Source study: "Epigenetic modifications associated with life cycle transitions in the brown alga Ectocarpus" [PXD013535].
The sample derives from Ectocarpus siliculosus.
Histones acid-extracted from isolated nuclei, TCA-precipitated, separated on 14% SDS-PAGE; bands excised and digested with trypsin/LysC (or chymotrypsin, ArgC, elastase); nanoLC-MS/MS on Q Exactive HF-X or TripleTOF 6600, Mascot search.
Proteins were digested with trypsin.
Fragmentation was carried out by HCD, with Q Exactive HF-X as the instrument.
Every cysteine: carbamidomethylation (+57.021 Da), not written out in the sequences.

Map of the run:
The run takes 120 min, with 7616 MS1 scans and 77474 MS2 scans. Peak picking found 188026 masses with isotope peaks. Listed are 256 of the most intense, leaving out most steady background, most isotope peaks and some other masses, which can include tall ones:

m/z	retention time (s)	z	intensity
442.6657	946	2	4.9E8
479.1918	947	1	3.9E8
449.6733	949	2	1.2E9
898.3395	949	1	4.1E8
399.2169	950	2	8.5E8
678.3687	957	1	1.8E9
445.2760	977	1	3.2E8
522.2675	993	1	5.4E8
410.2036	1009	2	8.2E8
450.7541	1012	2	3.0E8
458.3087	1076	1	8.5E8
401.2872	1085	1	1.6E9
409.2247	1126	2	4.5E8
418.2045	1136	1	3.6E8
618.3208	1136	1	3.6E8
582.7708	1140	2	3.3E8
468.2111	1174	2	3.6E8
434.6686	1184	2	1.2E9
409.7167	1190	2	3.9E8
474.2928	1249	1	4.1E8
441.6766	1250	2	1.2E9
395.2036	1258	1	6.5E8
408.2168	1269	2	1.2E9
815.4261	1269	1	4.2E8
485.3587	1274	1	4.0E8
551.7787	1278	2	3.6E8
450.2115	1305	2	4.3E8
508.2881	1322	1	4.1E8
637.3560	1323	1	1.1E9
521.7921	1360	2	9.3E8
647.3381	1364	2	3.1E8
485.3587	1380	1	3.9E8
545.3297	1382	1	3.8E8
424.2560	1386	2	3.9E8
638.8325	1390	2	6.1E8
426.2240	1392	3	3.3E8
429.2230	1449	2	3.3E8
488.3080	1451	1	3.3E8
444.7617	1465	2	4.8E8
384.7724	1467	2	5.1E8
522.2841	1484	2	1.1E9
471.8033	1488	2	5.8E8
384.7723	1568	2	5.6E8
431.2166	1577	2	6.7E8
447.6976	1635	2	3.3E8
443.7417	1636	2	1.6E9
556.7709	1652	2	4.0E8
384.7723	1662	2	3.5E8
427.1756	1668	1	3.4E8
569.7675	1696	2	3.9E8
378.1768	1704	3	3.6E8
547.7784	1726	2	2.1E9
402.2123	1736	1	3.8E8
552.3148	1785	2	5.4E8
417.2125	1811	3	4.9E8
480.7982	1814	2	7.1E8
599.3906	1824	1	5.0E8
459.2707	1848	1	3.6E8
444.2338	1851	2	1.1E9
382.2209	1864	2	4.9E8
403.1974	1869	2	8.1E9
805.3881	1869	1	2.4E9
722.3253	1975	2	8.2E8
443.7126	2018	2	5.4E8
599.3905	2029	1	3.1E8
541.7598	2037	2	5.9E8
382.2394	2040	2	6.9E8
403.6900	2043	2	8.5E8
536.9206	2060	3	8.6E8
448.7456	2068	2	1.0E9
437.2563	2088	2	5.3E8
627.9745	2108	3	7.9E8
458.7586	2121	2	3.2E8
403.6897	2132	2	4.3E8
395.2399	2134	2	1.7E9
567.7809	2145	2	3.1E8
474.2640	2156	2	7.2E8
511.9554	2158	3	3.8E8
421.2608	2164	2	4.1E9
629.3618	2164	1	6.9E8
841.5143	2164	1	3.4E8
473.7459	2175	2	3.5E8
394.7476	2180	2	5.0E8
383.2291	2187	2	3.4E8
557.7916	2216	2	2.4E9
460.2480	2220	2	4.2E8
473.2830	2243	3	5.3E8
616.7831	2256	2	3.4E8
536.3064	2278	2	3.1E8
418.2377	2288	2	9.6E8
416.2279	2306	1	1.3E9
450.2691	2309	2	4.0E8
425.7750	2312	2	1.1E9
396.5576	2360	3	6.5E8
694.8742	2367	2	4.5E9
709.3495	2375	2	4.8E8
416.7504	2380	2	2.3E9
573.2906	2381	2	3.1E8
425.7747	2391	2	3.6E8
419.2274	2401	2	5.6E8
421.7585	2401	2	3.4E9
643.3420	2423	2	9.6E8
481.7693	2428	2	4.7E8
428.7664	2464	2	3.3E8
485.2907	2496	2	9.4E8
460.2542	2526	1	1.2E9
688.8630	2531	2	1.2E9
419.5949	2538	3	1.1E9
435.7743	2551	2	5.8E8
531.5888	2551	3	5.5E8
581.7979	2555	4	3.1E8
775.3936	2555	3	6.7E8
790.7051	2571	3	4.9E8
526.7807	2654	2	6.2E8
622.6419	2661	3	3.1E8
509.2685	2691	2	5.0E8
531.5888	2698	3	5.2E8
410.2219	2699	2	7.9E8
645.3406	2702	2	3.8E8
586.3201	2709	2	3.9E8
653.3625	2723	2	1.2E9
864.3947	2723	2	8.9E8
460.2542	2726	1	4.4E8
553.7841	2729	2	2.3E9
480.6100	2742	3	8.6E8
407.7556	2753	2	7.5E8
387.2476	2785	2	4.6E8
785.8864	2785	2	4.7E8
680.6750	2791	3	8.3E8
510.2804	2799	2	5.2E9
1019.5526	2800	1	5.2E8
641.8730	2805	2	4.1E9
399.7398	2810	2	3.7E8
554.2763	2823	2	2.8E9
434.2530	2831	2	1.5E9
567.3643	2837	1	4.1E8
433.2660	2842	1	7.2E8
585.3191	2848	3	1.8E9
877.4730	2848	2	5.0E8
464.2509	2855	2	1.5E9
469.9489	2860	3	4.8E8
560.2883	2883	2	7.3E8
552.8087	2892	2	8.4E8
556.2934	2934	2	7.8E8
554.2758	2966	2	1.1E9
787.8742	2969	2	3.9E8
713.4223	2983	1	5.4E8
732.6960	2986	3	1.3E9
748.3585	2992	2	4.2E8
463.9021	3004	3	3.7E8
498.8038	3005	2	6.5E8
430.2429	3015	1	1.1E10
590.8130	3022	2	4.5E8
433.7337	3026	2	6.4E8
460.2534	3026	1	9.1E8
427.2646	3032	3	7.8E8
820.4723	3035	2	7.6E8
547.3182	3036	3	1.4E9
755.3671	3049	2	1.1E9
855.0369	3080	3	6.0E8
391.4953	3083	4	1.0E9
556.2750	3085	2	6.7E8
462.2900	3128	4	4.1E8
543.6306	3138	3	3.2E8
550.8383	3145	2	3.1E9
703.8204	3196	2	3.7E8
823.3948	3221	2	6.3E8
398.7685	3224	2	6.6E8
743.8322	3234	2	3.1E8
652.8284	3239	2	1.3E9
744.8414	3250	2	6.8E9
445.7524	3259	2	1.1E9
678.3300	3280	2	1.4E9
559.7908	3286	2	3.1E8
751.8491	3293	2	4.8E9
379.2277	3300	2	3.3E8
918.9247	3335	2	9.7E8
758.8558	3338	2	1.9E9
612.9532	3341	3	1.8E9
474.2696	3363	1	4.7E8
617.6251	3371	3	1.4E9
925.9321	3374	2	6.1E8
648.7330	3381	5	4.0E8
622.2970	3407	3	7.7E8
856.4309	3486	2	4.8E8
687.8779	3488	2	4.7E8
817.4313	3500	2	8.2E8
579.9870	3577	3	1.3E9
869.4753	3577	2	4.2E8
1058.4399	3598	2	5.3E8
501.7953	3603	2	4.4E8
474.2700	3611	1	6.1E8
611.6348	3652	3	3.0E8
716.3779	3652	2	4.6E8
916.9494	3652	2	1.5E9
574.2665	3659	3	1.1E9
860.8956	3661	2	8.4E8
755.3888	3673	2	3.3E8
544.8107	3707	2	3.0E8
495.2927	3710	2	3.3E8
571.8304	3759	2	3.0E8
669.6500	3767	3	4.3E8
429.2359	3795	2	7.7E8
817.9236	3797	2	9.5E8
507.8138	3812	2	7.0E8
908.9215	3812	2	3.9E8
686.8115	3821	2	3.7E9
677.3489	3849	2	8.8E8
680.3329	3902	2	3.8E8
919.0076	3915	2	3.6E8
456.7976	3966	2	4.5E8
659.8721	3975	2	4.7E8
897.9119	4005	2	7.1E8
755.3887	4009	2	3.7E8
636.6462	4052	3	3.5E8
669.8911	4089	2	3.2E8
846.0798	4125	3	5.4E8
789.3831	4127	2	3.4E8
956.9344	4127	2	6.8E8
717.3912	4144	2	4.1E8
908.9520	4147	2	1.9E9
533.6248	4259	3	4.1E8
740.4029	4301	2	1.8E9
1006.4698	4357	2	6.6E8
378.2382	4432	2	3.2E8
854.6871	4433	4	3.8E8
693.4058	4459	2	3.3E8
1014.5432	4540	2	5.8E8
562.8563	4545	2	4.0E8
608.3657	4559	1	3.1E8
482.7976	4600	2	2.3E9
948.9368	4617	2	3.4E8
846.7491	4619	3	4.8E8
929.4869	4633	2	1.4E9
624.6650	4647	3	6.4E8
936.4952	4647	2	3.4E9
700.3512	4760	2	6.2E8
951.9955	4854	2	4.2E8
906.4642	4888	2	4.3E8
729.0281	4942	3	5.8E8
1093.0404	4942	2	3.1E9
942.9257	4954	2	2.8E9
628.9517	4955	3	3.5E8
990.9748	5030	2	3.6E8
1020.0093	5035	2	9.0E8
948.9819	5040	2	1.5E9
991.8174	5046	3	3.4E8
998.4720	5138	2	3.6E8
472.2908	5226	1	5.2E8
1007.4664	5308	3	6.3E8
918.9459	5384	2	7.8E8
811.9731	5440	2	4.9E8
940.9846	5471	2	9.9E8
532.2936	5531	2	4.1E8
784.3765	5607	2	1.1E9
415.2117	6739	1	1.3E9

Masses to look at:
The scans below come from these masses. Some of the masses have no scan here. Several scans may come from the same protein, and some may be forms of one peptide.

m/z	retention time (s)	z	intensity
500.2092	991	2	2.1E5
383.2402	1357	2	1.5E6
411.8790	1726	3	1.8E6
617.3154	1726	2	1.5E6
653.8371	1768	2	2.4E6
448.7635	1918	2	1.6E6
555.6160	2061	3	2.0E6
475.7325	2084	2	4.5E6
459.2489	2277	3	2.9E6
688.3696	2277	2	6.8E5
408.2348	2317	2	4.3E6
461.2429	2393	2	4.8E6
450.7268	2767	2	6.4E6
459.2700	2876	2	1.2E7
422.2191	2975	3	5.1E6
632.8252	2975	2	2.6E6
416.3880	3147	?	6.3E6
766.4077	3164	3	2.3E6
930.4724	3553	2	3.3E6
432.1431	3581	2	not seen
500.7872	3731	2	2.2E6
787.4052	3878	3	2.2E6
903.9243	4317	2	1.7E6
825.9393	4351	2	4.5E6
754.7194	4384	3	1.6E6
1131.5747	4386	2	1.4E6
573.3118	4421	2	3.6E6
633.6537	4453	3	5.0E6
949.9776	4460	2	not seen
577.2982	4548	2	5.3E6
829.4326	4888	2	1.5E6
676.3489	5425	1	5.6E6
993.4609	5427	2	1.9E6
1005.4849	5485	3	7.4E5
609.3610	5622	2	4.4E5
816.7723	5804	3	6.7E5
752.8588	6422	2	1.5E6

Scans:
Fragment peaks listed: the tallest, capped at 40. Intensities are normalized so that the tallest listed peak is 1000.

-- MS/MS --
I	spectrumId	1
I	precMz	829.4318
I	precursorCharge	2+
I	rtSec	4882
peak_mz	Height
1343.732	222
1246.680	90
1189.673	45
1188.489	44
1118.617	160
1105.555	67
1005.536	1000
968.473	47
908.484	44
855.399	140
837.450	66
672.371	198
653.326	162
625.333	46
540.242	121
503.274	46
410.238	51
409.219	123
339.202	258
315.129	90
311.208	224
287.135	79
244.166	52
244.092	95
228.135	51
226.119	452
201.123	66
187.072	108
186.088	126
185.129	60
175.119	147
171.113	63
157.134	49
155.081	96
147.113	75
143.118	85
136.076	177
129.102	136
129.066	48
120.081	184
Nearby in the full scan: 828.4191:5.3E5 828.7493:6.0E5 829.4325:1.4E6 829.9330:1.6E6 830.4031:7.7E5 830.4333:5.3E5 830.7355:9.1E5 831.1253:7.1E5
What each peak is: y9 = 1005.536, internal PGA = 226.119, internal PGAL = 339.202, y13 = 1343.732, y13^2+ = 672.371, imm. F = 120.081, b8 = 653.326, y10 = 1118.617, y1 = 175.119, b3 = 186.088, y3 = 409.219, b7 = 540.242, internal GE = 187.072, internal PG = 155.081, internal GGE = 244.092, y12 = 1246.680, b4 = 315.129, a4 = 287.135, y7 = 837.450, internal SL = 201.123, internal AL = 185.129, internal AL-CO = 157.134, b2 = 129.066, y9^2+ = 503.274, a8 = 625.333, y8 = 908.484
Rank 1: AGGEPGALPASLIDSFR
Confidence: confident
Alternative assignments: nothing close
Protein: Aminopeptidase (Esi_0021_0133, D7FQZ3)

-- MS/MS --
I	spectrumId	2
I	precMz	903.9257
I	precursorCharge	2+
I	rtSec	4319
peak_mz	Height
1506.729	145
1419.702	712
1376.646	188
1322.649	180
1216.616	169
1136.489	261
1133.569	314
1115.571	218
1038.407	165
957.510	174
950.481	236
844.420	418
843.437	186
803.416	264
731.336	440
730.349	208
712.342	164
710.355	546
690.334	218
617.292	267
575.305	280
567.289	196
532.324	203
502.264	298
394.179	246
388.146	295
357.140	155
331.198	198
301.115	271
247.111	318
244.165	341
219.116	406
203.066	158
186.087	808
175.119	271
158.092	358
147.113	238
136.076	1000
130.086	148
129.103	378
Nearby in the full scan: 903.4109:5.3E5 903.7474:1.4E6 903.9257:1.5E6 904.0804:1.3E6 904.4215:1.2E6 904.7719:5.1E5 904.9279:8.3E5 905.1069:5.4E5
What each peak is: b2 = 186.087, y13 = 1419.702, y13^2+ = 710.355, y1-H2O = 129.103, a2 = 158.092, b4 = 388.146, y5 = 575.305, b3 = 301.115, internal PGSDLF = 617.292, y7 = 803.416, y1 = 147.113, y8 = 950.481, y6 = 690.334, y12 = 1322.649, internal DSPG = 357.140, y1-NH3 = 130.086, y14 = 1506.729
Rank 1: NADSPGSDLFLDGEELK
Confidence: confident
Alternative assignments: nothing close
Protein: Aminopeptidase (Esi_0021_0133, D7FQZ3)

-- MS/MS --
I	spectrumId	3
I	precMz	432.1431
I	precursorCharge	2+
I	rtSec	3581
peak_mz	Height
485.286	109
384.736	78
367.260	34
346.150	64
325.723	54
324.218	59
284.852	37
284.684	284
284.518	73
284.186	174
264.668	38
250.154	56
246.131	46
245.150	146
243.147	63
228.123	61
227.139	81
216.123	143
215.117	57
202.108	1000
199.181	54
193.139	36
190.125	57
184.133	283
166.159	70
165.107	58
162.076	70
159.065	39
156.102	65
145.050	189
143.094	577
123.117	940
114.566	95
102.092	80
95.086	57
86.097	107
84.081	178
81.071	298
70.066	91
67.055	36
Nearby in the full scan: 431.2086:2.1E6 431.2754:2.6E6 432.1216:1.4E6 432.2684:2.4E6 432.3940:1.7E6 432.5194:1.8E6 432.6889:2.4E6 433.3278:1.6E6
What each peak is: no ion series assigned
Rank 1: unidentified

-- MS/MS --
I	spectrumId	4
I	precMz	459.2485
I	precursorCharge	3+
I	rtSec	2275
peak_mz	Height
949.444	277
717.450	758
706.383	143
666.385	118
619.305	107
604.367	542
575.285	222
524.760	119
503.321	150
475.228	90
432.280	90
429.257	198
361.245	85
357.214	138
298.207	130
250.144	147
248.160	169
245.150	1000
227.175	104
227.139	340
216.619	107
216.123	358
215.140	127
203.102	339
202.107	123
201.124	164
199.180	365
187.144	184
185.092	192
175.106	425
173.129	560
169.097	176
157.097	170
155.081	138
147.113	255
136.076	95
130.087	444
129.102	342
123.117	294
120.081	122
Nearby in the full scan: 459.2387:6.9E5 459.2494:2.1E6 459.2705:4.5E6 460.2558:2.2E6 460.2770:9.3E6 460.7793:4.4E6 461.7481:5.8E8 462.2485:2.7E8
What each peak is: y1-NH3 = 130.087, a2 = 199.180, y1-H2O = 129.102, y8 = 949.444, y1 = 147.113, y10^2+ = 575.285, y3-H2O = 357.214, y9^2+ = 524.760, b2 = 227.175, y8^2+ = 475.228
Rank 1: IITVDEKDSLDK
Confidence: fairly confident
Alternative assignments: nothing close
Protein: IAP100 protein (IAP, D7FN32)

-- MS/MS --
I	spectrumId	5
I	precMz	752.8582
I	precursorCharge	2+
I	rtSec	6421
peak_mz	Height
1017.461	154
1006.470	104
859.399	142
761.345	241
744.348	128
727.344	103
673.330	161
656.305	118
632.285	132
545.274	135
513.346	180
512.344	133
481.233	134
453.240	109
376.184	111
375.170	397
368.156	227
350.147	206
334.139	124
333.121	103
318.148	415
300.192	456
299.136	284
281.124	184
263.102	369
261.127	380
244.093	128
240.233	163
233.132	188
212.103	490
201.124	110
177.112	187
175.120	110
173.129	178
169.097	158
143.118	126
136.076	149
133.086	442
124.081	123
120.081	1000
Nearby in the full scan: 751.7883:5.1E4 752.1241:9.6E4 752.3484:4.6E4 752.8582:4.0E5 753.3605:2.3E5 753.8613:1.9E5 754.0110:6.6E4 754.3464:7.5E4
What each peak is: b9 = 859.399, y11^2+ = 632.285, parent-NH3^2+ = 744.348, y1 = 175.120, b8-H2O = 727.344
Rank 1: LAGGM[Oxidation]AVENDLDQR
Confidence: tentative
Alternative assignments: nothing close
Protein: IAP100 protein (IAP, D7FN32), if the peptide is right

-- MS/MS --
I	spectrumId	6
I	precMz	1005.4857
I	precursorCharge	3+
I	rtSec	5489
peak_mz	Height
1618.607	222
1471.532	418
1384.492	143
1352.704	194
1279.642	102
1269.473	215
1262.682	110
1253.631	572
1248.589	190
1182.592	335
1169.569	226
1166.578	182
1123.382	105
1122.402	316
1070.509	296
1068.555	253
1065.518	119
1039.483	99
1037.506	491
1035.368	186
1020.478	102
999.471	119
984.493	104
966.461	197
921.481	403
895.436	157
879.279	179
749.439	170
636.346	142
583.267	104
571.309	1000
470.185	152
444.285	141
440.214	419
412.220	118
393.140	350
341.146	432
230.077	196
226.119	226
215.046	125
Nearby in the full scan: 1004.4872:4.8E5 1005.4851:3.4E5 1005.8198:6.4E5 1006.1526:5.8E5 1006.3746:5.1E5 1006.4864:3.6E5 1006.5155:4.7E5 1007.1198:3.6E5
What each peak is: y11 = 1253.631, b9 = 1037.506, y8 = 921.481, y10 = 1182.592, y9 = 1068.555, internal GGN[Deamidated] = 230.077, y12 = 1352.704, b11 = 1248.589, y6 = 749.439, y5 = 636.346, parent-H2O^3+ = 999.471, b9-NH3 = 1020.478
Rank 1: KGTFLDNFNPNGGN[Deamidated]GGAVANFGDLTFNVR
Confidence: tentative
Alternative assignments: KGTFLDNFNPN[Deamidated]GGNGGAVANFGDLTFNVR [doubtful]
Protein: Polymorphic outer membrane protein (Esi_0064_0066, D8LRB1)

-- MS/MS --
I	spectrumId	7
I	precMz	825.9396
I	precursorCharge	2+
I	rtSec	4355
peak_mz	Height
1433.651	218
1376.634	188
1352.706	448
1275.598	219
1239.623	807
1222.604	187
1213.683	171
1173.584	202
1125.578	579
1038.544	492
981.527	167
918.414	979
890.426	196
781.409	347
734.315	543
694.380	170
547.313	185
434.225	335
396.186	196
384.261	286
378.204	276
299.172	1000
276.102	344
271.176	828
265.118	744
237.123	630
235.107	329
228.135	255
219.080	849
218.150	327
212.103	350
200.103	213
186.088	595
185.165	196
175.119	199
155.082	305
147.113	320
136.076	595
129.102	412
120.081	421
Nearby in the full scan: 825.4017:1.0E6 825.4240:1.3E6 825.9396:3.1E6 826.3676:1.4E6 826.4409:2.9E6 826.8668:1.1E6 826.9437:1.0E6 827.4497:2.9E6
What each peak is: b4 = 299.172, a4 = 271.176, y12 = 1239.623, b3 = 186.088, y11 = 1125.578, y10 = 1038.544, y13 = 1352.706, imm. F = 120.081, y1-H2O = 129.102, y7 = 781.409, y4 = 434.225, y2 = 218.150, y1 = 147.113, y12-NH3 = 1222.604, y5 = 547.313, y6 = 694.380, y9 = 981.527
Rank 1: GGAILNSGSISFLSEAK
Confidence: confident
Alternative assignments: nothing close
Protein: Polymorphic outer membrane protein (Esi_0064_0066, D8LRB1)

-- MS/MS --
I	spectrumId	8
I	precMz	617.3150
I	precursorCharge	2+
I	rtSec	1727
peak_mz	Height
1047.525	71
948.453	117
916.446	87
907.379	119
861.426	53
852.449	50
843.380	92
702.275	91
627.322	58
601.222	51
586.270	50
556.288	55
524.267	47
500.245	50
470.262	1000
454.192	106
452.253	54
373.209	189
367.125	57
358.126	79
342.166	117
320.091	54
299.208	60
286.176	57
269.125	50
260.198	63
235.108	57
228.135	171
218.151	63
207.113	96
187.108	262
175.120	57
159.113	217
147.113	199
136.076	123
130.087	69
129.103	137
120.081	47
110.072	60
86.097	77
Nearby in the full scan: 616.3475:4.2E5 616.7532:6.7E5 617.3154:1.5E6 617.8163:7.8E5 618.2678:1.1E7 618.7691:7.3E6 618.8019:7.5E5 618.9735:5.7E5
What each peak is: b2 = 187.108, a2 = 159.113, y1 = 147.113, b4 = 373.209, y1-H2O = 129.103, y9 = 948.453, y10 = 1047.525, y1-NH3 = 130.087, imm. H = 110.072, y6 = 627.322, b3 = 286.176, y5 = 556.288, y8 = 861.426, imm. F = 120.081, y10^2+ = 524.267
Rank 1: SVVSSFAGSQHK
Confidence: confident
Alternative assignments: nothing close
Protein: Aminopeptidase (Esi_0021_0133, D7FQZ3)

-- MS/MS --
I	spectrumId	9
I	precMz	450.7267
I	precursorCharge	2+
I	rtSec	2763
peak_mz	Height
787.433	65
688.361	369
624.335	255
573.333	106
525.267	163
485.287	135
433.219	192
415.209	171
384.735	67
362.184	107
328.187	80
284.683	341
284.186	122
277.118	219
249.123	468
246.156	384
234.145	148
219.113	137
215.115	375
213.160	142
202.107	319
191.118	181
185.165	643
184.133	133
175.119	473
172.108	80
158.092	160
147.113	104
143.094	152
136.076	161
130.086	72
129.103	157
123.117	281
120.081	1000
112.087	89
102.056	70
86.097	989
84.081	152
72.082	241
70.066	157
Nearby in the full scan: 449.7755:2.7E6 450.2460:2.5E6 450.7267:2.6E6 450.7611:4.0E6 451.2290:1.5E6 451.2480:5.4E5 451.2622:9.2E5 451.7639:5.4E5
What each peak is: imm. F = 120.081, a2 = 249.123, y6 = 624.335, imm. V = 72.082, b2 = 277.118, y5 = 525.267, y1-H2O = 129.103, imm. K-NH3 = 84.081, y2 = 234.145, y1 = 147.113, y1-NH3 = 130.086, imm. E = 102.056
Rank 1: FEVSGFSK
Confidence: confident
Alternative assignments: nothing close
Protein: Polymorphic outer membrane protein (Esi_0064_0066, D8LRB1)

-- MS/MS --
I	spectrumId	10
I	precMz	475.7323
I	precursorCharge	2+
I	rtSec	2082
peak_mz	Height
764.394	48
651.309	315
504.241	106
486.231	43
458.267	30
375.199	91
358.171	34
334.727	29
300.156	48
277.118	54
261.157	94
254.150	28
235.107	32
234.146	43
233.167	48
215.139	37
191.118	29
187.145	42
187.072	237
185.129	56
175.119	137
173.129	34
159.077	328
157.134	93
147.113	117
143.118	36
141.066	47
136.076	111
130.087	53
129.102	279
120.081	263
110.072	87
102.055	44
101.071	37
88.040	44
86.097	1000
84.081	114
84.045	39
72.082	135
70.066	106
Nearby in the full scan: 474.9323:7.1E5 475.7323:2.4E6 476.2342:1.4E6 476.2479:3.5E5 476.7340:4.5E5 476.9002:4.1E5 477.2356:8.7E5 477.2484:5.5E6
What each peak is: imm. L/I = 86.097, a2 = 159.077, y5 = 651.309, y1-H2O = 129.102, imm. F = 120.081, b2 = 187.072, y1 = 147.113, imm. K-NH3 = 84.081, y4 = 504.241, y2 = 261.157, internal AI-CO = 157.134, y3 = 375.199, internal AI = 185.129, internal FE = 277.118, y1-NH3 = 130.087, b3 = 300.156, y6 = 764.394, imm. E = 102.055, a1 = 88.040, y4-H2O = 486.231, imm. E-H2O = 84.045, y3-NH3 = 358.171
Rank 1: DAIFENNK
Confidence: confident
Alternative assignments: nothing close
Protein: Polymorphic outer membrane protein (Esi_0064_0066, D8LRB1)

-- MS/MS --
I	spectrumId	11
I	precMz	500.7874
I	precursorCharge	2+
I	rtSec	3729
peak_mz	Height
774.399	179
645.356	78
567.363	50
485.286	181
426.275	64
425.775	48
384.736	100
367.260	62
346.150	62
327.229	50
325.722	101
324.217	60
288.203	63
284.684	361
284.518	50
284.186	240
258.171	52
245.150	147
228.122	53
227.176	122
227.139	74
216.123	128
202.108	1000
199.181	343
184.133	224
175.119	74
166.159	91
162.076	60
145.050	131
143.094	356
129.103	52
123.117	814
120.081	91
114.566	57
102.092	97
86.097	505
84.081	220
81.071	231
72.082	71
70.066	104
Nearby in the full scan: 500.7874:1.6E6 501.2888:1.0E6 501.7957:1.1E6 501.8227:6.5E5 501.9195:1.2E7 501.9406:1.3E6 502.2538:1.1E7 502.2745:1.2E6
What each peak is: imm. L/I = 86.097, a2 = 199.181, y6 = 774.399, b2 = 227.176, y5 = 645.356, y1 = 175.119, y2 = 288.203
Rank 1: LLEIDELR
Confidence: confident
Alternative assignments: nothing close
Protein: IAP100 protein (IAP, D7FN32)

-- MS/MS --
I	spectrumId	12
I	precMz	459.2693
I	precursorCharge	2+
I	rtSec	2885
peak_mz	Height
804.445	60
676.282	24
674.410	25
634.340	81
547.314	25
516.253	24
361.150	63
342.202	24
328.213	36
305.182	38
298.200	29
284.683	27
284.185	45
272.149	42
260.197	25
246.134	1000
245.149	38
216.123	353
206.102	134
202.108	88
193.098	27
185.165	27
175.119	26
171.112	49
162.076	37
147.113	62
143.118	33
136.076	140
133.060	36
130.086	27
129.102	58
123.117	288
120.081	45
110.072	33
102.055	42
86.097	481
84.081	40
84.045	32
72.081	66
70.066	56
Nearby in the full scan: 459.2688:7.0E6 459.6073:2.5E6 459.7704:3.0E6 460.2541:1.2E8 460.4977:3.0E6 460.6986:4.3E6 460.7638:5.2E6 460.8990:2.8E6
What each peak is: imm. L/I = 86.097, y6 = 634.340, y1 = 147.113, y8 = 804.445, y1-H2O = 129.102, b2 = 171.112, imm. E = 102.055, imm. K-NH3 = 84.081, y3 = 305.182, a2 = 143.118, imm. E-H2O = 84.045, y1-NH3 = 130.086, y5 = 547.314
Rank 1: LGLSLESAK
Confidence: confident
Alternative assignments: nothing close
Protein: IAP100 protein (IAP, D7FN32)

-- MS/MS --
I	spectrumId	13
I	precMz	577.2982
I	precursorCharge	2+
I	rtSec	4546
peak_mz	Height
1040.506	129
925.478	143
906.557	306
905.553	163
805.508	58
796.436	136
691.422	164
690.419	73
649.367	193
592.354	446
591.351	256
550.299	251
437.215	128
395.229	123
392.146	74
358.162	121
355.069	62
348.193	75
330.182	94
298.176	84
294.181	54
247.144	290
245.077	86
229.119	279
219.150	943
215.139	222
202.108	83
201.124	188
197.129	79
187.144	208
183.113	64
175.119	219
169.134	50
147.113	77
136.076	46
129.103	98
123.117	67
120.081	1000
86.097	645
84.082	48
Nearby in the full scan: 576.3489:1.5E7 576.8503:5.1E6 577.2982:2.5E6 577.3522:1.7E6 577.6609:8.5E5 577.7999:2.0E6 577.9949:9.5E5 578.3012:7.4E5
What each peak is: imm. F = 120.081, imm. L/I = 86.097, b2 = 229.119, y4 = 550.299, y1 = 175.119, y5 = 649.367, a2 = 201.124, y7 = 925.478, y6 = 796.436, y8 = 1040.506, y3 = 437.215, b3 = 358.162, internal DE = 245.077, internal DEF = 392.146
Rank 1: IDEFVIFDR
Confidence: confident
Alternative assignments: nothing close
Protein: ATPase (Esi_0017_0095, D7FMK6)
Likely co-fragmented peptide: FVTIVPVTFK, 2+, precursor 575.85. Ions: y1 = 147.113, b2 = 247.144, y2 = 294.181, b3 = 348.193, y3 = 395.229, y5 = 591.351, y6 = 690.419

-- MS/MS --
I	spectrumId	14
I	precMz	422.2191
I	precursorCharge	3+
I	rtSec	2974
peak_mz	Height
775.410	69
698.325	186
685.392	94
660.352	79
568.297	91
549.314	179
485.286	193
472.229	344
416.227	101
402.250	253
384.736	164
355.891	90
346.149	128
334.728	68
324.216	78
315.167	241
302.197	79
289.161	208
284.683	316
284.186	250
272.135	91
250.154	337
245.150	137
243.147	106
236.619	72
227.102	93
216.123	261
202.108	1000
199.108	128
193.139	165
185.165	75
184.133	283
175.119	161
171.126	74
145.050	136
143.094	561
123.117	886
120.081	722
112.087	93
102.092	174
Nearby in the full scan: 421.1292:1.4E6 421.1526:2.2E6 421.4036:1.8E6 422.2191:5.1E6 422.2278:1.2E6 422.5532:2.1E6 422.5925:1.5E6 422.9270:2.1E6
What each peak is: imm. F = 120.081, b4-H2O = 472.229, y3 = 402.250, y2 = 289.161, b6-H2O = 698.325, y4 = 549.314, y1 = 175.119, imm. R-NH3 = 112.087, y2-NH3 = 272.135, y5-H2O = 660.352, b4-H2O^2+ = 236.619, y6 = 775.410
Rank 1: EGFRPEFLNR
Confidence: confident
Alternative assignments: nothing close
Protein: ATPase (Esi_0017_0095, D7FMK6)

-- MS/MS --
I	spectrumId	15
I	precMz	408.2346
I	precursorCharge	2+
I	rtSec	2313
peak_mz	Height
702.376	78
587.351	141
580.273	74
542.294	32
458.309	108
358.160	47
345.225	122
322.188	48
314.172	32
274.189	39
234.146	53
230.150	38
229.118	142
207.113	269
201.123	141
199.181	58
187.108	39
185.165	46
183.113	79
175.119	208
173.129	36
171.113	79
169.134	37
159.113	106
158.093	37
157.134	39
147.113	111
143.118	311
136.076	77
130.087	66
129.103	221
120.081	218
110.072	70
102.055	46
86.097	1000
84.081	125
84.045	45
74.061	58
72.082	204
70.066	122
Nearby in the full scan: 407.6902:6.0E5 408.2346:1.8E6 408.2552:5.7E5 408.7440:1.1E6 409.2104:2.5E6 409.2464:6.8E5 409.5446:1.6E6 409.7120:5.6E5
What each peak is: imm. L/I = 86.097, internal LG-CO = 143.118, y1 = 175.119, b2 = 229.118, a2 = 201.123, y5 = 587.351, y3 = 345.225, y4 = 458.309, internal LG = 171.113, y6 = 702.376, b3 = 358.160, imm. E = 102.055, imm. E-H2O = 84.045, y1-NH3 = 158.093
Rank 1: LDELLGR
Confidence: tentative
Alternative assignments: LDELAVR [doubtful]; DLELGIR [doubtful]

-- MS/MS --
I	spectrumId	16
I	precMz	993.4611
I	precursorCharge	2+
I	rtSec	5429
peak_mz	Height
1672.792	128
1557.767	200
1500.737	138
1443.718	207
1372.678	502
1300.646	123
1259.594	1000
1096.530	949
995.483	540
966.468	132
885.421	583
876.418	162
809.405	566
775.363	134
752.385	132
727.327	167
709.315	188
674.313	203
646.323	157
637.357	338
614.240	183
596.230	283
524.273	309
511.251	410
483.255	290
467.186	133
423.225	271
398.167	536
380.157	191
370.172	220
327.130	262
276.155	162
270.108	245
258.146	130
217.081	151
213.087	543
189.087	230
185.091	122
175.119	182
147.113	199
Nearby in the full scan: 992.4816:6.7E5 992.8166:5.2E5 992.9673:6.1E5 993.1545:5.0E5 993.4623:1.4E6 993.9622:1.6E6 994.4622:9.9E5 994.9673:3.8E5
What each peak is: y10 = 1259.594, y9 = 1096.530, y16^2+ = 885.421, y7 = 809.405, internal PD = 213.087, y8 = 995.483, internal PDGGA = 398.167, y11 = 1372.678, internal PDGGAL = 511.251, y5 = 637.357, y4 = 524.273, b7-H2O = 596.230, y3 = 423.225, internal PDGG = 327.130, internal PDG = 270.108, a2 = 189.087, y12 = 1443.718, y14 = 1557.767, y1 = 147.113, b8-H2O = 709.315, b7 = 614.240, b8 = 727.327, y2 = 276.155, y16-H2O^2+ = 876.418, b2 = 217.081, y13 = 1500.737, y6 = 752.385, y2-H2O = 258.146, y15 = 1672.792, internal PD-CO = 185.091
Rank 1: DTPDGGALYTWGDLTFEK
Confidence: confident
Alternative assignments: nothing close
Protein: Polymorphic outer membrane protein (Esi_0064_0066, D8LRB1)

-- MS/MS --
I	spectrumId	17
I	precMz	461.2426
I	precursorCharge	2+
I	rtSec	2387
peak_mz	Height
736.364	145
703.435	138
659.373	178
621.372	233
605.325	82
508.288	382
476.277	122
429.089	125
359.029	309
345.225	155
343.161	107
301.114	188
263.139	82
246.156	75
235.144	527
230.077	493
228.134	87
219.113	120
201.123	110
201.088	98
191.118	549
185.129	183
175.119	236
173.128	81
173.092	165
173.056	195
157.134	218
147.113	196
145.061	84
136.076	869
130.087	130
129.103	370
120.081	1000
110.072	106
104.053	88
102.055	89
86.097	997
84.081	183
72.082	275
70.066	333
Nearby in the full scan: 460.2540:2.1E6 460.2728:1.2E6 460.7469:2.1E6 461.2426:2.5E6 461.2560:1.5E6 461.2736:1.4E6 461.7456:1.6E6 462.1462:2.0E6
What each peak is: imm. L/I = 86.097, imm. Y = 136.076, internal YV-CO = 235.144, b3 = 230.077, y4 = 508.288, imm. V = 72.082, y1 = 175.119, y5 = 621.372, internal AL-CO = 157.134, b2 = 173.056, b4 = 301.114, internal AL = 185.129, y3 = 345.225, a2 = 145.061, internal YV = 263.139, y2 = 246.156
Rank 1: DGGALYVAR
Confidence: confident
Alternative assignments: nothing close
Protein: Polymorphic outer membrane protein (Esi_0064_0066, D8LRB1)

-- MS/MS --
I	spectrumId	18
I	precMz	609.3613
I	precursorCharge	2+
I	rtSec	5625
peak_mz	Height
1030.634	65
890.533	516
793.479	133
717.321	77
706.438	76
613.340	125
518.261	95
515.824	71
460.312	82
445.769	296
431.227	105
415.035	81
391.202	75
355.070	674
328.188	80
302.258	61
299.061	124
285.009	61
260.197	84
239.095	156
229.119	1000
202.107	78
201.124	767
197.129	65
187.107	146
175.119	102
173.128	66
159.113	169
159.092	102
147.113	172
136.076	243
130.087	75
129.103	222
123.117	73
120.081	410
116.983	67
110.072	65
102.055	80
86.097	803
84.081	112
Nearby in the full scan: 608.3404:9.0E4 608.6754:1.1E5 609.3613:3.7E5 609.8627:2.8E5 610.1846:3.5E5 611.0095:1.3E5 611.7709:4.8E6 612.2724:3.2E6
What each peak is: b2 = 229.119, imm. L/I = 86.097, a2 = 201.124, y8 = 890.533, imm. F = 120.081, y8^2+ = 445.769, y1-H2O = 129.103, y1 = 147.113, internal VS-CO = 159.113, internal VS = 187.107, y7 = 793.479, imm. K-NH3 = 84.081, internal VPSF = 431.227, internal PSFVS = 518.261, y2 = 260.197, y4 = 460.312, b3 = 328.188, y1-NH3 = 130.087, internal VP = 197.129
Rank 1: DLVPSFVSILK
Confidence: confident
Alternative assignments: nothing close
Protein: Coatomer protein complex, gamma sub-unit (CPC1, D7FX42)

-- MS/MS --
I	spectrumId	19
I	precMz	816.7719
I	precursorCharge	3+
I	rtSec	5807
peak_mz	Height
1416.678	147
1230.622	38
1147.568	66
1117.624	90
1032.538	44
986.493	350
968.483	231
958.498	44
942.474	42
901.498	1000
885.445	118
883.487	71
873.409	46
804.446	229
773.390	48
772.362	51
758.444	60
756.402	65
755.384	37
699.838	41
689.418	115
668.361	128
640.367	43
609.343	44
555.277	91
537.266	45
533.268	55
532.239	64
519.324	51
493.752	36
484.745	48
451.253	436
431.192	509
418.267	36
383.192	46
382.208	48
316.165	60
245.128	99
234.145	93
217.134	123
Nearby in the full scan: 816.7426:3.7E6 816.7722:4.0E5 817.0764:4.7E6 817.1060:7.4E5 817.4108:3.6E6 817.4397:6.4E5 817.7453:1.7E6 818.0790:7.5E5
What each peak is: y10 = 1117.624, y7 = 758.444
Rank 1: DANEALIESFKIPYVVIAEQAK
Confidence: tentative
Alternative assignments: nothing close
Protein: IAP100 protein (IAP, D7FN32), if the peptide is right

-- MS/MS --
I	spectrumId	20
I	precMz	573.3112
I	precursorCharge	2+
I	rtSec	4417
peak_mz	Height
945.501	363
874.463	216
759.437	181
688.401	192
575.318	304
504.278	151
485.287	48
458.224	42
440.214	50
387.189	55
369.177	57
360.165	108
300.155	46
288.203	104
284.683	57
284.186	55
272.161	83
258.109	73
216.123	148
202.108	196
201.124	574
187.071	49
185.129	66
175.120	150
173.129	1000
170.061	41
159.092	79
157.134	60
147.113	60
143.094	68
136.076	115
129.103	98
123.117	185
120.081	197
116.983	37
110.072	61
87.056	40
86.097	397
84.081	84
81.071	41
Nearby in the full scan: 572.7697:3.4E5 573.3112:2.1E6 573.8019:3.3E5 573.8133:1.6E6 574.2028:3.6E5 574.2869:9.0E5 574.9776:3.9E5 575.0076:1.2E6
What each peak is: a2 = 173.129, b2 = 201.124, imm. L/I = 86.097, y9 = 945.501, y5 = 575.318, y8 = 874.463, y6 = 688.401, y7 = 759.437, y4 = 504.278, y1 = 175.120, y2 = 288.203, b3 = 272.161, internal ADA = 258.109, internal LA = 185.129, internal LA-CO = 157.134, b4-H2O = 369.177, b4 = 387.189, b5-H2O = 440.214, internal AD = 187.071, internal LAD = 300.155, b5 = 458.224
Rank 1: SLADALASELR
Confidence: confident
Alternative assignments: nothing close
Protein: Aminopeptidase (Esi_0021_0133, D7FQZ3)

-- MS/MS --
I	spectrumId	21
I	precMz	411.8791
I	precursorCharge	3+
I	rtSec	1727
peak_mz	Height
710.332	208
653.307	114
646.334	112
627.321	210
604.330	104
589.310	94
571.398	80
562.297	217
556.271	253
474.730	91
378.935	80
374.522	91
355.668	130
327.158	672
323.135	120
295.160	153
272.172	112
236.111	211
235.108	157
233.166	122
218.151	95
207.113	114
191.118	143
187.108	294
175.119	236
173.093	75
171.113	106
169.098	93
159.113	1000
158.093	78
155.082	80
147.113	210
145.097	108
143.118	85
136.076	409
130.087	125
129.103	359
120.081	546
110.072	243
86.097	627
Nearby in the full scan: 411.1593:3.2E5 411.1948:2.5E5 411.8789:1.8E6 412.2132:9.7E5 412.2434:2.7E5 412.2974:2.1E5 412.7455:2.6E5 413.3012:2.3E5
Same neutral mass as scan 8, at another charge and at about the same time. Recurring here: scan 8's b2, y1 and y6.
What each peak is: a2 = 159.113, imm. F = 120.081, y1-H2O = 129.103, b2 = 187.108, imm. H = 110.072, y1 = 147.113, y6 = 627.321, y1-NH3 = 130.087, b6-H2O = 589.310, b2-H2O = 169.098, y9^2+ = 474.730
Rank 1: SVVSSFAGSQHK
Confidence: fairly confident
Alternative assignments: nothing close
Protein: Aminopeptidase (Esi_0021_0133, D7FQZ3)

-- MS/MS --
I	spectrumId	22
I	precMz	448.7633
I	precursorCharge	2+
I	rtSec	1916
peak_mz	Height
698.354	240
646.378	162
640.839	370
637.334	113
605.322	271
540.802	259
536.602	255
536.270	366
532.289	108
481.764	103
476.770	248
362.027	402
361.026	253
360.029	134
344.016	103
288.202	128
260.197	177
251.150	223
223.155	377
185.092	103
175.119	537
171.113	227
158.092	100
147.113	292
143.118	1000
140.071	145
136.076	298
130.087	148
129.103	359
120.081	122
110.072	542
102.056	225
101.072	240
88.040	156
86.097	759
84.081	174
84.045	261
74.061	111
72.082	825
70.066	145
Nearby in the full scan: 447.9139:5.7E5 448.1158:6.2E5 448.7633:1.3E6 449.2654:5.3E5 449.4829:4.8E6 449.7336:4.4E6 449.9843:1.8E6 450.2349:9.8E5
What each peak is: imm. L/I = 86.097, imm. H = 110.072, a2 = 223.155, y1-H2O = 129.103, y1 = 147.113, imm. E-H2O = 84.045, imm. E = 102.056, b2 = 251.150, y2 = 260.197, imm. K-NH3 = 84.081, y6 = 646.378, y1-NH3 = 130.087, b6 = 637.334
Rank 1: HISGLELK
Confidence: fairly confident
Alternative assignments: nothing close
Protein: ATPase (Esi_0017_0095, D7FMK6)

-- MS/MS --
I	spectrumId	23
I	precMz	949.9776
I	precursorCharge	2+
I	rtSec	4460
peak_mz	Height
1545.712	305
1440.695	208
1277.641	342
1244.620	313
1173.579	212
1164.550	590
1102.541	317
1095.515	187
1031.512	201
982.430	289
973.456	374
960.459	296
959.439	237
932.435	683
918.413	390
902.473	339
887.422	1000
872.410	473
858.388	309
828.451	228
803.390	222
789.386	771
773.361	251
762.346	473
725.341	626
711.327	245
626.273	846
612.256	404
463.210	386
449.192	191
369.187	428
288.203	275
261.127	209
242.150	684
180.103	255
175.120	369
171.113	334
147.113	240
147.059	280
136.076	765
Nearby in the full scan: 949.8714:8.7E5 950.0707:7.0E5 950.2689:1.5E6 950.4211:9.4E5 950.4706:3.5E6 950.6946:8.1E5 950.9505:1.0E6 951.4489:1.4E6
What each peak is: b3 = 242.150, y9-NH3 = 872.410, b2 = 171.113, y12 = 1102.541, y14 = 1244.620, y10 = 960.459, y1 = 147.113, y13 = 1173.579, y17-NH3 = 1440.695, y11 = 1031.512
Rank 1: VAAAEAAAAAAAAEEAAAAAEK
Confidence: fairly confident
Alternative assignments: nothing close
Protein: Uncharacterized protein (Esi_0013_0076, D8LE85)

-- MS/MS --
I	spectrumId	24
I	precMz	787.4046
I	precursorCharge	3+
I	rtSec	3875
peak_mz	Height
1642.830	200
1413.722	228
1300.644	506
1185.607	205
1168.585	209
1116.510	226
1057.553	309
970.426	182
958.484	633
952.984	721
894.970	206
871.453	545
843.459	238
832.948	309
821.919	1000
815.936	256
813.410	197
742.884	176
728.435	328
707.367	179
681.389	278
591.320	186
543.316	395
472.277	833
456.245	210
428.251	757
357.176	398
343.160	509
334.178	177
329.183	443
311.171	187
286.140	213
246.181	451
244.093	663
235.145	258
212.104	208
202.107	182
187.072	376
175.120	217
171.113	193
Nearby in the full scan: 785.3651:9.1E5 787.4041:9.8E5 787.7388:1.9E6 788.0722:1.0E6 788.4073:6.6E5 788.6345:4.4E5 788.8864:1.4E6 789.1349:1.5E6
What each peak is: y16^2+ = 821.919, y4 = 472.277, a5 = 428.251, y18^2+ = 952.984, internal DQ = 244.093, y9 = 958.484, y17^2+ = 871.453, b4 = 343.160, y12 = 1300.644, y2 = 246.181, internal VGTA = 329.183, internal LDQ = 357.176, y5 = 543.316, internal GE = 187.072, y7 = 728.435, y10 = 1057.553, y8 = 843.459, y13 = 1413.722, b3 = 286.140, b5 = 456.245, y11-NH3 = 1168.585, y11 = 1185.607, y16 = 1642.830, y16-NH3^2+ = 813.410, internal GI = 171.113, y13^2+ = 707.367, internal GIY = 334.178, y14^2+ = 742.884
Rank 1: VGEGIYVGTALDQVDDGKAPEVK
Confidence: confident
Alternative assignments: nothing close
Protein: FirrV-1-B30 (Esi_0216_0007, D7FRK8)

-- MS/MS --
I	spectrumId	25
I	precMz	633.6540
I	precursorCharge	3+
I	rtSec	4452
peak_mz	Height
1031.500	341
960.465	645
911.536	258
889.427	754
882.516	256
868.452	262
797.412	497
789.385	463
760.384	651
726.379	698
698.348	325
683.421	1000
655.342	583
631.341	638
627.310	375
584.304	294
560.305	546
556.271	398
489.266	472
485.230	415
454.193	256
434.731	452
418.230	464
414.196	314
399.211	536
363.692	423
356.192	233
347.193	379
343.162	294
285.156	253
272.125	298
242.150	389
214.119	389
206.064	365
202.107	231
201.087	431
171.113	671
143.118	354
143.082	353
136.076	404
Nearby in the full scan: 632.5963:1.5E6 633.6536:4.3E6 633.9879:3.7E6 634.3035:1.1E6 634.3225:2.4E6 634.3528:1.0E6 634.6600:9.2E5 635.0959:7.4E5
Same neutral mass as scan 23, in a different charge state and at about the same time. The peaks in common include that scan's b2, b3, y10 and y11.
What each peak is: y9 = 889.427, b9 = 726.379, b2 = 171.113, y8 = 760.384, y10 = 960.465, y7 = 631.341, b8 = 655.342, y6 = 560.305, b10 = 797.412, y5 = 489.266, y4 = 418.230, internal AE = 201.087, internal AAA = 214.119, b3 = 242.150, y3 = 347.193, a2 = 143.118, internal AA = 143.082, y11 = 1031.500, internal AAE = 272.125, internal AAAE = 343.162, b7 = 584.304, b11 = 868.452, internal AAAA = 285.156
Rank 1: VAAAEAAAAAAAAEEAAAAAEK
Confidence: confident
Alternative assignments: nothing close
Protein: Uncharacterized protein (Esi_0013_0076, D8LE85)

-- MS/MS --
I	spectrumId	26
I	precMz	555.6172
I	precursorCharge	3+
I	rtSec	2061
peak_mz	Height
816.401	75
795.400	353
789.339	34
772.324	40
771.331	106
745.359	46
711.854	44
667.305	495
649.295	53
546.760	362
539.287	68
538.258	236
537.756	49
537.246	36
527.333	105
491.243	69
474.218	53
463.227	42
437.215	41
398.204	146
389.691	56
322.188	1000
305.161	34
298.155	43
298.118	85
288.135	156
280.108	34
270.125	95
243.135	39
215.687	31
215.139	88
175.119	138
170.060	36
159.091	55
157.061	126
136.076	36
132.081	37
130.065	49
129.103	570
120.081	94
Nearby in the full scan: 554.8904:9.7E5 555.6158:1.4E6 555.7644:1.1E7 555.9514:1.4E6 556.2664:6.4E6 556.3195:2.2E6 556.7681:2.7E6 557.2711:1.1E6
What each peak is: y1 = 175.119, a2 = 215.139, y7 = 816.401, y6 = 745.359, y12^2+ = 711.854, b2 = 243.135
Rank 1: LEEINHLAGQQEQR
Confidence: fairly confident
Alternative assignments: nothing close
Protein: Uncharacterized protein (Esi_0013_0076, D8LE85)
Likely co-fragmented peptide: EWKETDFR, 2+, precursor 555.76. Ions: y2 = 322.188, y3 = 437.215, y5 = 667.305, b6 = 789.339, y6 = 795.400

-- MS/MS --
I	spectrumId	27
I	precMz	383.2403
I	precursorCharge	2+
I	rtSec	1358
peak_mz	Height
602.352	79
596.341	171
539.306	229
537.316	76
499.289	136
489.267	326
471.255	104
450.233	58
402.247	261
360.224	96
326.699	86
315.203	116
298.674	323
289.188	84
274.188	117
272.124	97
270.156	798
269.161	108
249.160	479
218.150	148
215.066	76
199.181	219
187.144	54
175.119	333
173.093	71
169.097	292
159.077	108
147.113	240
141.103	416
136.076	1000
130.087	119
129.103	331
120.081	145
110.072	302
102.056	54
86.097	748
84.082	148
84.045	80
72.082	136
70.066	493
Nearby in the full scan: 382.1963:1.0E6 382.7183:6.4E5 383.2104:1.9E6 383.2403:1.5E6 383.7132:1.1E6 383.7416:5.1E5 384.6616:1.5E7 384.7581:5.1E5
What each peak is: y5^2+ = 270.156, imm. L/I = 86.097, y1 = 175.119, imm. H = 110.072, y4 = 402.247, y5 = 539.306, a2 = 199.181, y6^2+ = 326.699
Rank 1: LIHGGLR
Confidence: leaning
Alternative assignments: nothing close

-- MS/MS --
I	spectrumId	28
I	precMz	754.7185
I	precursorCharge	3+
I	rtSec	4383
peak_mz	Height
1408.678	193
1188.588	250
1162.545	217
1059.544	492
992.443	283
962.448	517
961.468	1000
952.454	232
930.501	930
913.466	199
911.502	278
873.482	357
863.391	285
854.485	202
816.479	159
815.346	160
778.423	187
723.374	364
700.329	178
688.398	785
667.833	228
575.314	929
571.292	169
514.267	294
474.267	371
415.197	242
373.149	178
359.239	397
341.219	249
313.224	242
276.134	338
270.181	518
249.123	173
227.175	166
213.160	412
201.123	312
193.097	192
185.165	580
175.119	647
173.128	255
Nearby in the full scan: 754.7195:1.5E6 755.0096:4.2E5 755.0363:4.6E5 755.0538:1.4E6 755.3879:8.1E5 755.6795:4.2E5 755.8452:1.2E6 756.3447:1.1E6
What each peak is: y18^2+ = 961.468, y9 = 930.501, y5 = 575.314, y6 = 688.398, y1 = 175.119, a2 = 185.165, b3 = 270.181, y10 = 1059.544, b2 = 213.160, y3 = 359.239, y4 = 474.267, y8 = 873.482, internal PPGYV = 514.267, b10 = 911.502, y11 = 1188.588, b4 = 341.219, a4 = 313.224, internal PPGY = 415.197, y18-H2O^2+ = 952.454, b9 = 854.485, y9-NH3 = 913.466, y13 = 1408.678, internal PPGYVG = 571.292
Rank 1: LVGAPPGYVGYEEGGQLTDAIR
Confidence: confident
Alternative assignments: nothing close
Protein: ATPase (Esi_0017_0095, D7FMK6)

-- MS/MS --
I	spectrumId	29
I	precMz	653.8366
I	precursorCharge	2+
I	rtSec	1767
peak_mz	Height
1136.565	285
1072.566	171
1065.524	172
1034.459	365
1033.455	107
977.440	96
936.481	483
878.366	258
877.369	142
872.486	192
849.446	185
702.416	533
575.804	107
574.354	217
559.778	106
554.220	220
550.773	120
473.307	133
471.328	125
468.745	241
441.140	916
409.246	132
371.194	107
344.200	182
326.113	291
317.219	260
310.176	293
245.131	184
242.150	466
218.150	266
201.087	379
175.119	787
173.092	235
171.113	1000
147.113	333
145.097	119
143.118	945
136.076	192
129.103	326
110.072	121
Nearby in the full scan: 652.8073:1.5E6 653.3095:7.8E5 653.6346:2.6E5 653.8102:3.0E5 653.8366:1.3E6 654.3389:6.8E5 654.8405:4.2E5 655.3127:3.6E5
What each peak is: b2 = 171.113, a2 = 143.118, y8 = 702.416, y10 = 936.481, b3 = 242.150, internal AE = 201.087, y1 = 147.113, y1-H2O = 129.103, y12 = 1136.565, y2 = 218.150, y3 = 317.219, y10^2+ = 468.745, internal AT = 173.092, y6 = 574.354, y10-CH4SO = 872.486, y9 = 849.446, y11 = 1065.524, y12-CH4SO = 1072.566, y5 = 473.307, internal AT-CO = 145.097, b4 = 371.194, y12-H2O^2+ = 559.778
Rank 1: AVAESM[Oxidation]GATGVVAK
Confidence: confident
Alternative assignments: nothing close
Protein: IAP100 protein (IAP, D7FN32)

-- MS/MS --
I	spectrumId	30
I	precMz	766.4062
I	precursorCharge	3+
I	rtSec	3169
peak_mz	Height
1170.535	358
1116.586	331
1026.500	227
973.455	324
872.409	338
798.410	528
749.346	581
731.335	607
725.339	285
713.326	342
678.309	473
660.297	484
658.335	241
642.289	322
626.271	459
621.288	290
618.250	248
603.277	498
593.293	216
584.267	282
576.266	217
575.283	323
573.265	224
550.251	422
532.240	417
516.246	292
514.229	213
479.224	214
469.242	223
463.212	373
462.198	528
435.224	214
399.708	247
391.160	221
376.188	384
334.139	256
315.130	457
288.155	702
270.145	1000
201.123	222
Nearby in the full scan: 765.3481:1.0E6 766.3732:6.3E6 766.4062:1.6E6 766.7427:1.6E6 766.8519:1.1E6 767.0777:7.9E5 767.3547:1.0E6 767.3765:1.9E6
What each peak is: b8 = 798.410, y11 = 1116.586, b8^2+ = 399.708, y13^2+ = 658.335
Rank 1: RVEAAEAALAAQGGGGLEKELEK
Confidence: tentative
Alternative assignments: nothing close
Protein: Uncharacterized protein (Esi_0013_0076, D8LE85), if the peptide is right

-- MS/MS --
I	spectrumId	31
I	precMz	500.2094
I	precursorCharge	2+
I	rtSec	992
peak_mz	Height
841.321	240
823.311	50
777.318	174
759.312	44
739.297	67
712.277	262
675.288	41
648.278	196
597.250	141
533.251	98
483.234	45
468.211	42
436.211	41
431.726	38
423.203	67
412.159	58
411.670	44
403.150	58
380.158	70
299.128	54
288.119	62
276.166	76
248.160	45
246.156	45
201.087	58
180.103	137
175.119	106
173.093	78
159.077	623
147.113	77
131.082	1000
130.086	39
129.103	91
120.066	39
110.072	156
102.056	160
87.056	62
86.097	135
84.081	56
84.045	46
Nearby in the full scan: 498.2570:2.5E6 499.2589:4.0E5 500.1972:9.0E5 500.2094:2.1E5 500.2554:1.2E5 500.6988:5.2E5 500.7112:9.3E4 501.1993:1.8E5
What each peak is: no ion series assigned
Rank 1: no confident match

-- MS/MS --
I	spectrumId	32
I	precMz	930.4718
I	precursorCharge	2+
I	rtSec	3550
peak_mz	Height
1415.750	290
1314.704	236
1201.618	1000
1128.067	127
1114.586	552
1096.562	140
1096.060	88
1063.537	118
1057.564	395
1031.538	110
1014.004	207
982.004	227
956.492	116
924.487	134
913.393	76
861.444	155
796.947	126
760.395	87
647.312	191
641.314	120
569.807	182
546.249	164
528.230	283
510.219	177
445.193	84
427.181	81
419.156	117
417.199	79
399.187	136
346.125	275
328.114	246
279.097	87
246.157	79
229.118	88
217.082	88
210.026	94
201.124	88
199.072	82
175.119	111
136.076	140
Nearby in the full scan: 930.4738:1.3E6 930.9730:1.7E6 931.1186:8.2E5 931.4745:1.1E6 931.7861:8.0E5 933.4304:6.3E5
What each peak is: y12 = 1201.618, y11 = 1114.586, y10 = 1057.564, y14 = 1415.750, b5-H2O = 528.230, b3 = 346.125, b3-H2O = 328.114, y6 = 647.312, y8 = 861.444, b6-H2O = 641.314, y1 = 175.119, internal EV = 229.118, internal VT = 201.124, b2 = 217.082, y7 = 760.395, b4 = 445.193, b2-H2O = 199.072, b4-H2O = 427.181, a4 = 417.199, y2 = 246.157
Rank 1: ESEVTISGPVTITGNEAR
Confidence: confident
Alternative assignments: nothing close
Protein: Polymorphic outer membrane protein (Esi_0064_0066, D8LRB1)

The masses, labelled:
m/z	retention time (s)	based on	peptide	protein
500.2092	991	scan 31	unknown	-
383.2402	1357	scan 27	LIHGGLR (uncertain)	-
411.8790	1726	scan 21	SVVSSFAGSQHK	Aminopeptidase (D7FQZ3)
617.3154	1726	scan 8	SVVSSFAGSQHK	Aminopeptidase (D7FQZ3)
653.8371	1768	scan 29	AVAESM[Oxidation]GATGVVAK	IAP
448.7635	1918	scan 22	HISGLELK	ATPase (D7FMK6)
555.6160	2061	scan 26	LEEINHLAGQQEQR	Uncharacterized protein (D8LE85)
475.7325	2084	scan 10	DAIFENNK	Polymorphic outer membrane protein (D8LRB1)
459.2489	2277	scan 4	IITVDEKDSLDK	IAP
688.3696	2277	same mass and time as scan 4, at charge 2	IITVDEKDSLDK	IAP
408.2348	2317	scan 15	LDELLGR (only a guess)	-
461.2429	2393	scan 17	DGGALYVAR	Polymorphic outer membrane protein (D8LRB1)
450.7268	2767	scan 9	FEVSGFSK	Polymorphic outer membrane protein (D8LRB1)
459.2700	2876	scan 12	LGLSLESAK	IAP
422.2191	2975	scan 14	EGFRPEFLNR	ATPase (D7FMK6)
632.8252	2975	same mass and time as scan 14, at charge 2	EGFRPEFLNR	ATPase (D7FMK6)
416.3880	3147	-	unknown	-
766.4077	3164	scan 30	RVEAAEAALAAQGGGGLEKELEK (uncertain)	Uncharacterized protein (D8LE85), if the peptide is right
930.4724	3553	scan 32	ESEVTISGPVTITGNEAR	Polymorphic outer membrane protein (D8LRB1)
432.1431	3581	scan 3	unknown	-
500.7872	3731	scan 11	LLEIDELR	IAP
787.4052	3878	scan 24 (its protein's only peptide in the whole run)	VGEGIYVGTALDQVDDGKAPEVK	FirrV-1-B30 (D7FRK8) (rests on one peptide)
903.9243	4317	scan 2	NADSPGSDLFLDGEELK	Aminopeptidase (D7FQZ3)
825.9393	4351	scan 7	GGAILNSGSISFLSEAK	Polymorphic outer membrane protein (D8LRB1)
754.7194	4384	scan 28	LVGAPPGYVGYEEGGQLTDAIR	ATPase (D7FMK6)
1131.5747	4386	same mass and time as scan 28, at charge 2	LVGAPPGYVGYEEGGQLTDAIR	ATPase (D7FMK6)
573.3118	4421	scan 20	SLADALASELR	Aminopeptidase (D7FQZ3)
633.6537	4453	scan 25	VAAAEAAAAAAAAEEAAAAAEK	Uncharacterized protein (D8LE85)
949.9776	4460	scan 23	VAAAEAAAAAAAAEEAAAAAEK	Uncharacterized protein (D8LE85)
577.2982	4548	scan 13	IDEFVIFDR	ATPase (D7FMK6)
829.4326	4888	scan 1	AGGEPGALPASLIDSFR	Aminopeptidase (D7FQZ3)
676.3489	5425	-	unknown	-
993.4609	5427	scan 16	DTPDGGALYTWGDLTFEK	Polymorphic outer membrane protein (D8LRB1)
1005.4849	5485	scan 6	KGTFLDNFNPNGGN[Deamidated]GGAVANFGDLTFNVR (site uncertain)	Polymorphic outer membrane protein (D8LRB1)
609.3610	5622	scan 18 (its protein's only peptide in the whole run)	DLVPSFVSILK	CPC1 (rests on one peptide)
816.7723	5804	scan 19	DANEALIESFKIPYVVIAEQAK (uncertain)	IAP, if the peptide is right
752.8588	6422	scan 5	LAGGM[Oxidation]AVENDLDQR (uncertain)	IAP, if the peptide is right

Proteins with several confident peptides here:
- Scans 1, 2, 8, 20 and 21: 4 peptides of Aminopeptidase (Esi_0021_0133, D7FQZ3). These scans cover residues 205-221, 758-774, 822-832 and 965-976 of its 1049 residues.
- Scans 4, 11, 12 and 29: 4 peptides of IAP100 protein (IAP, D7FN32). These scans cover residues 498-505, 578-589, 616-629 and 642-650 of its 1039 residues. Scans 5 and 19 may belong here too.
- Scans 6, 7, 9, 10, 16, 17 and 32: 7 peptides of Polymorphic outer membrane protein (Esi_0064_0066, D8LRB1). These scans cover residues 183-208, 335-361, 502-509, 617-645 and 779-795 of its 838 residues.
- Scans 13, 14, 22 and 28: 4 peptides of ATPase (Esi_0017_0095, D7FMK6). These scans cover residues 663-684, 767-785 and 793-800 of its 897 residues.
- Scans 23, 25 and 26: 2 peptides of Uncharacterized protein (Esi_0013_0076, D8LE85). These scans cover residues 236-249 and 255-276 of its 381 residues. Scan 30 may belong here too.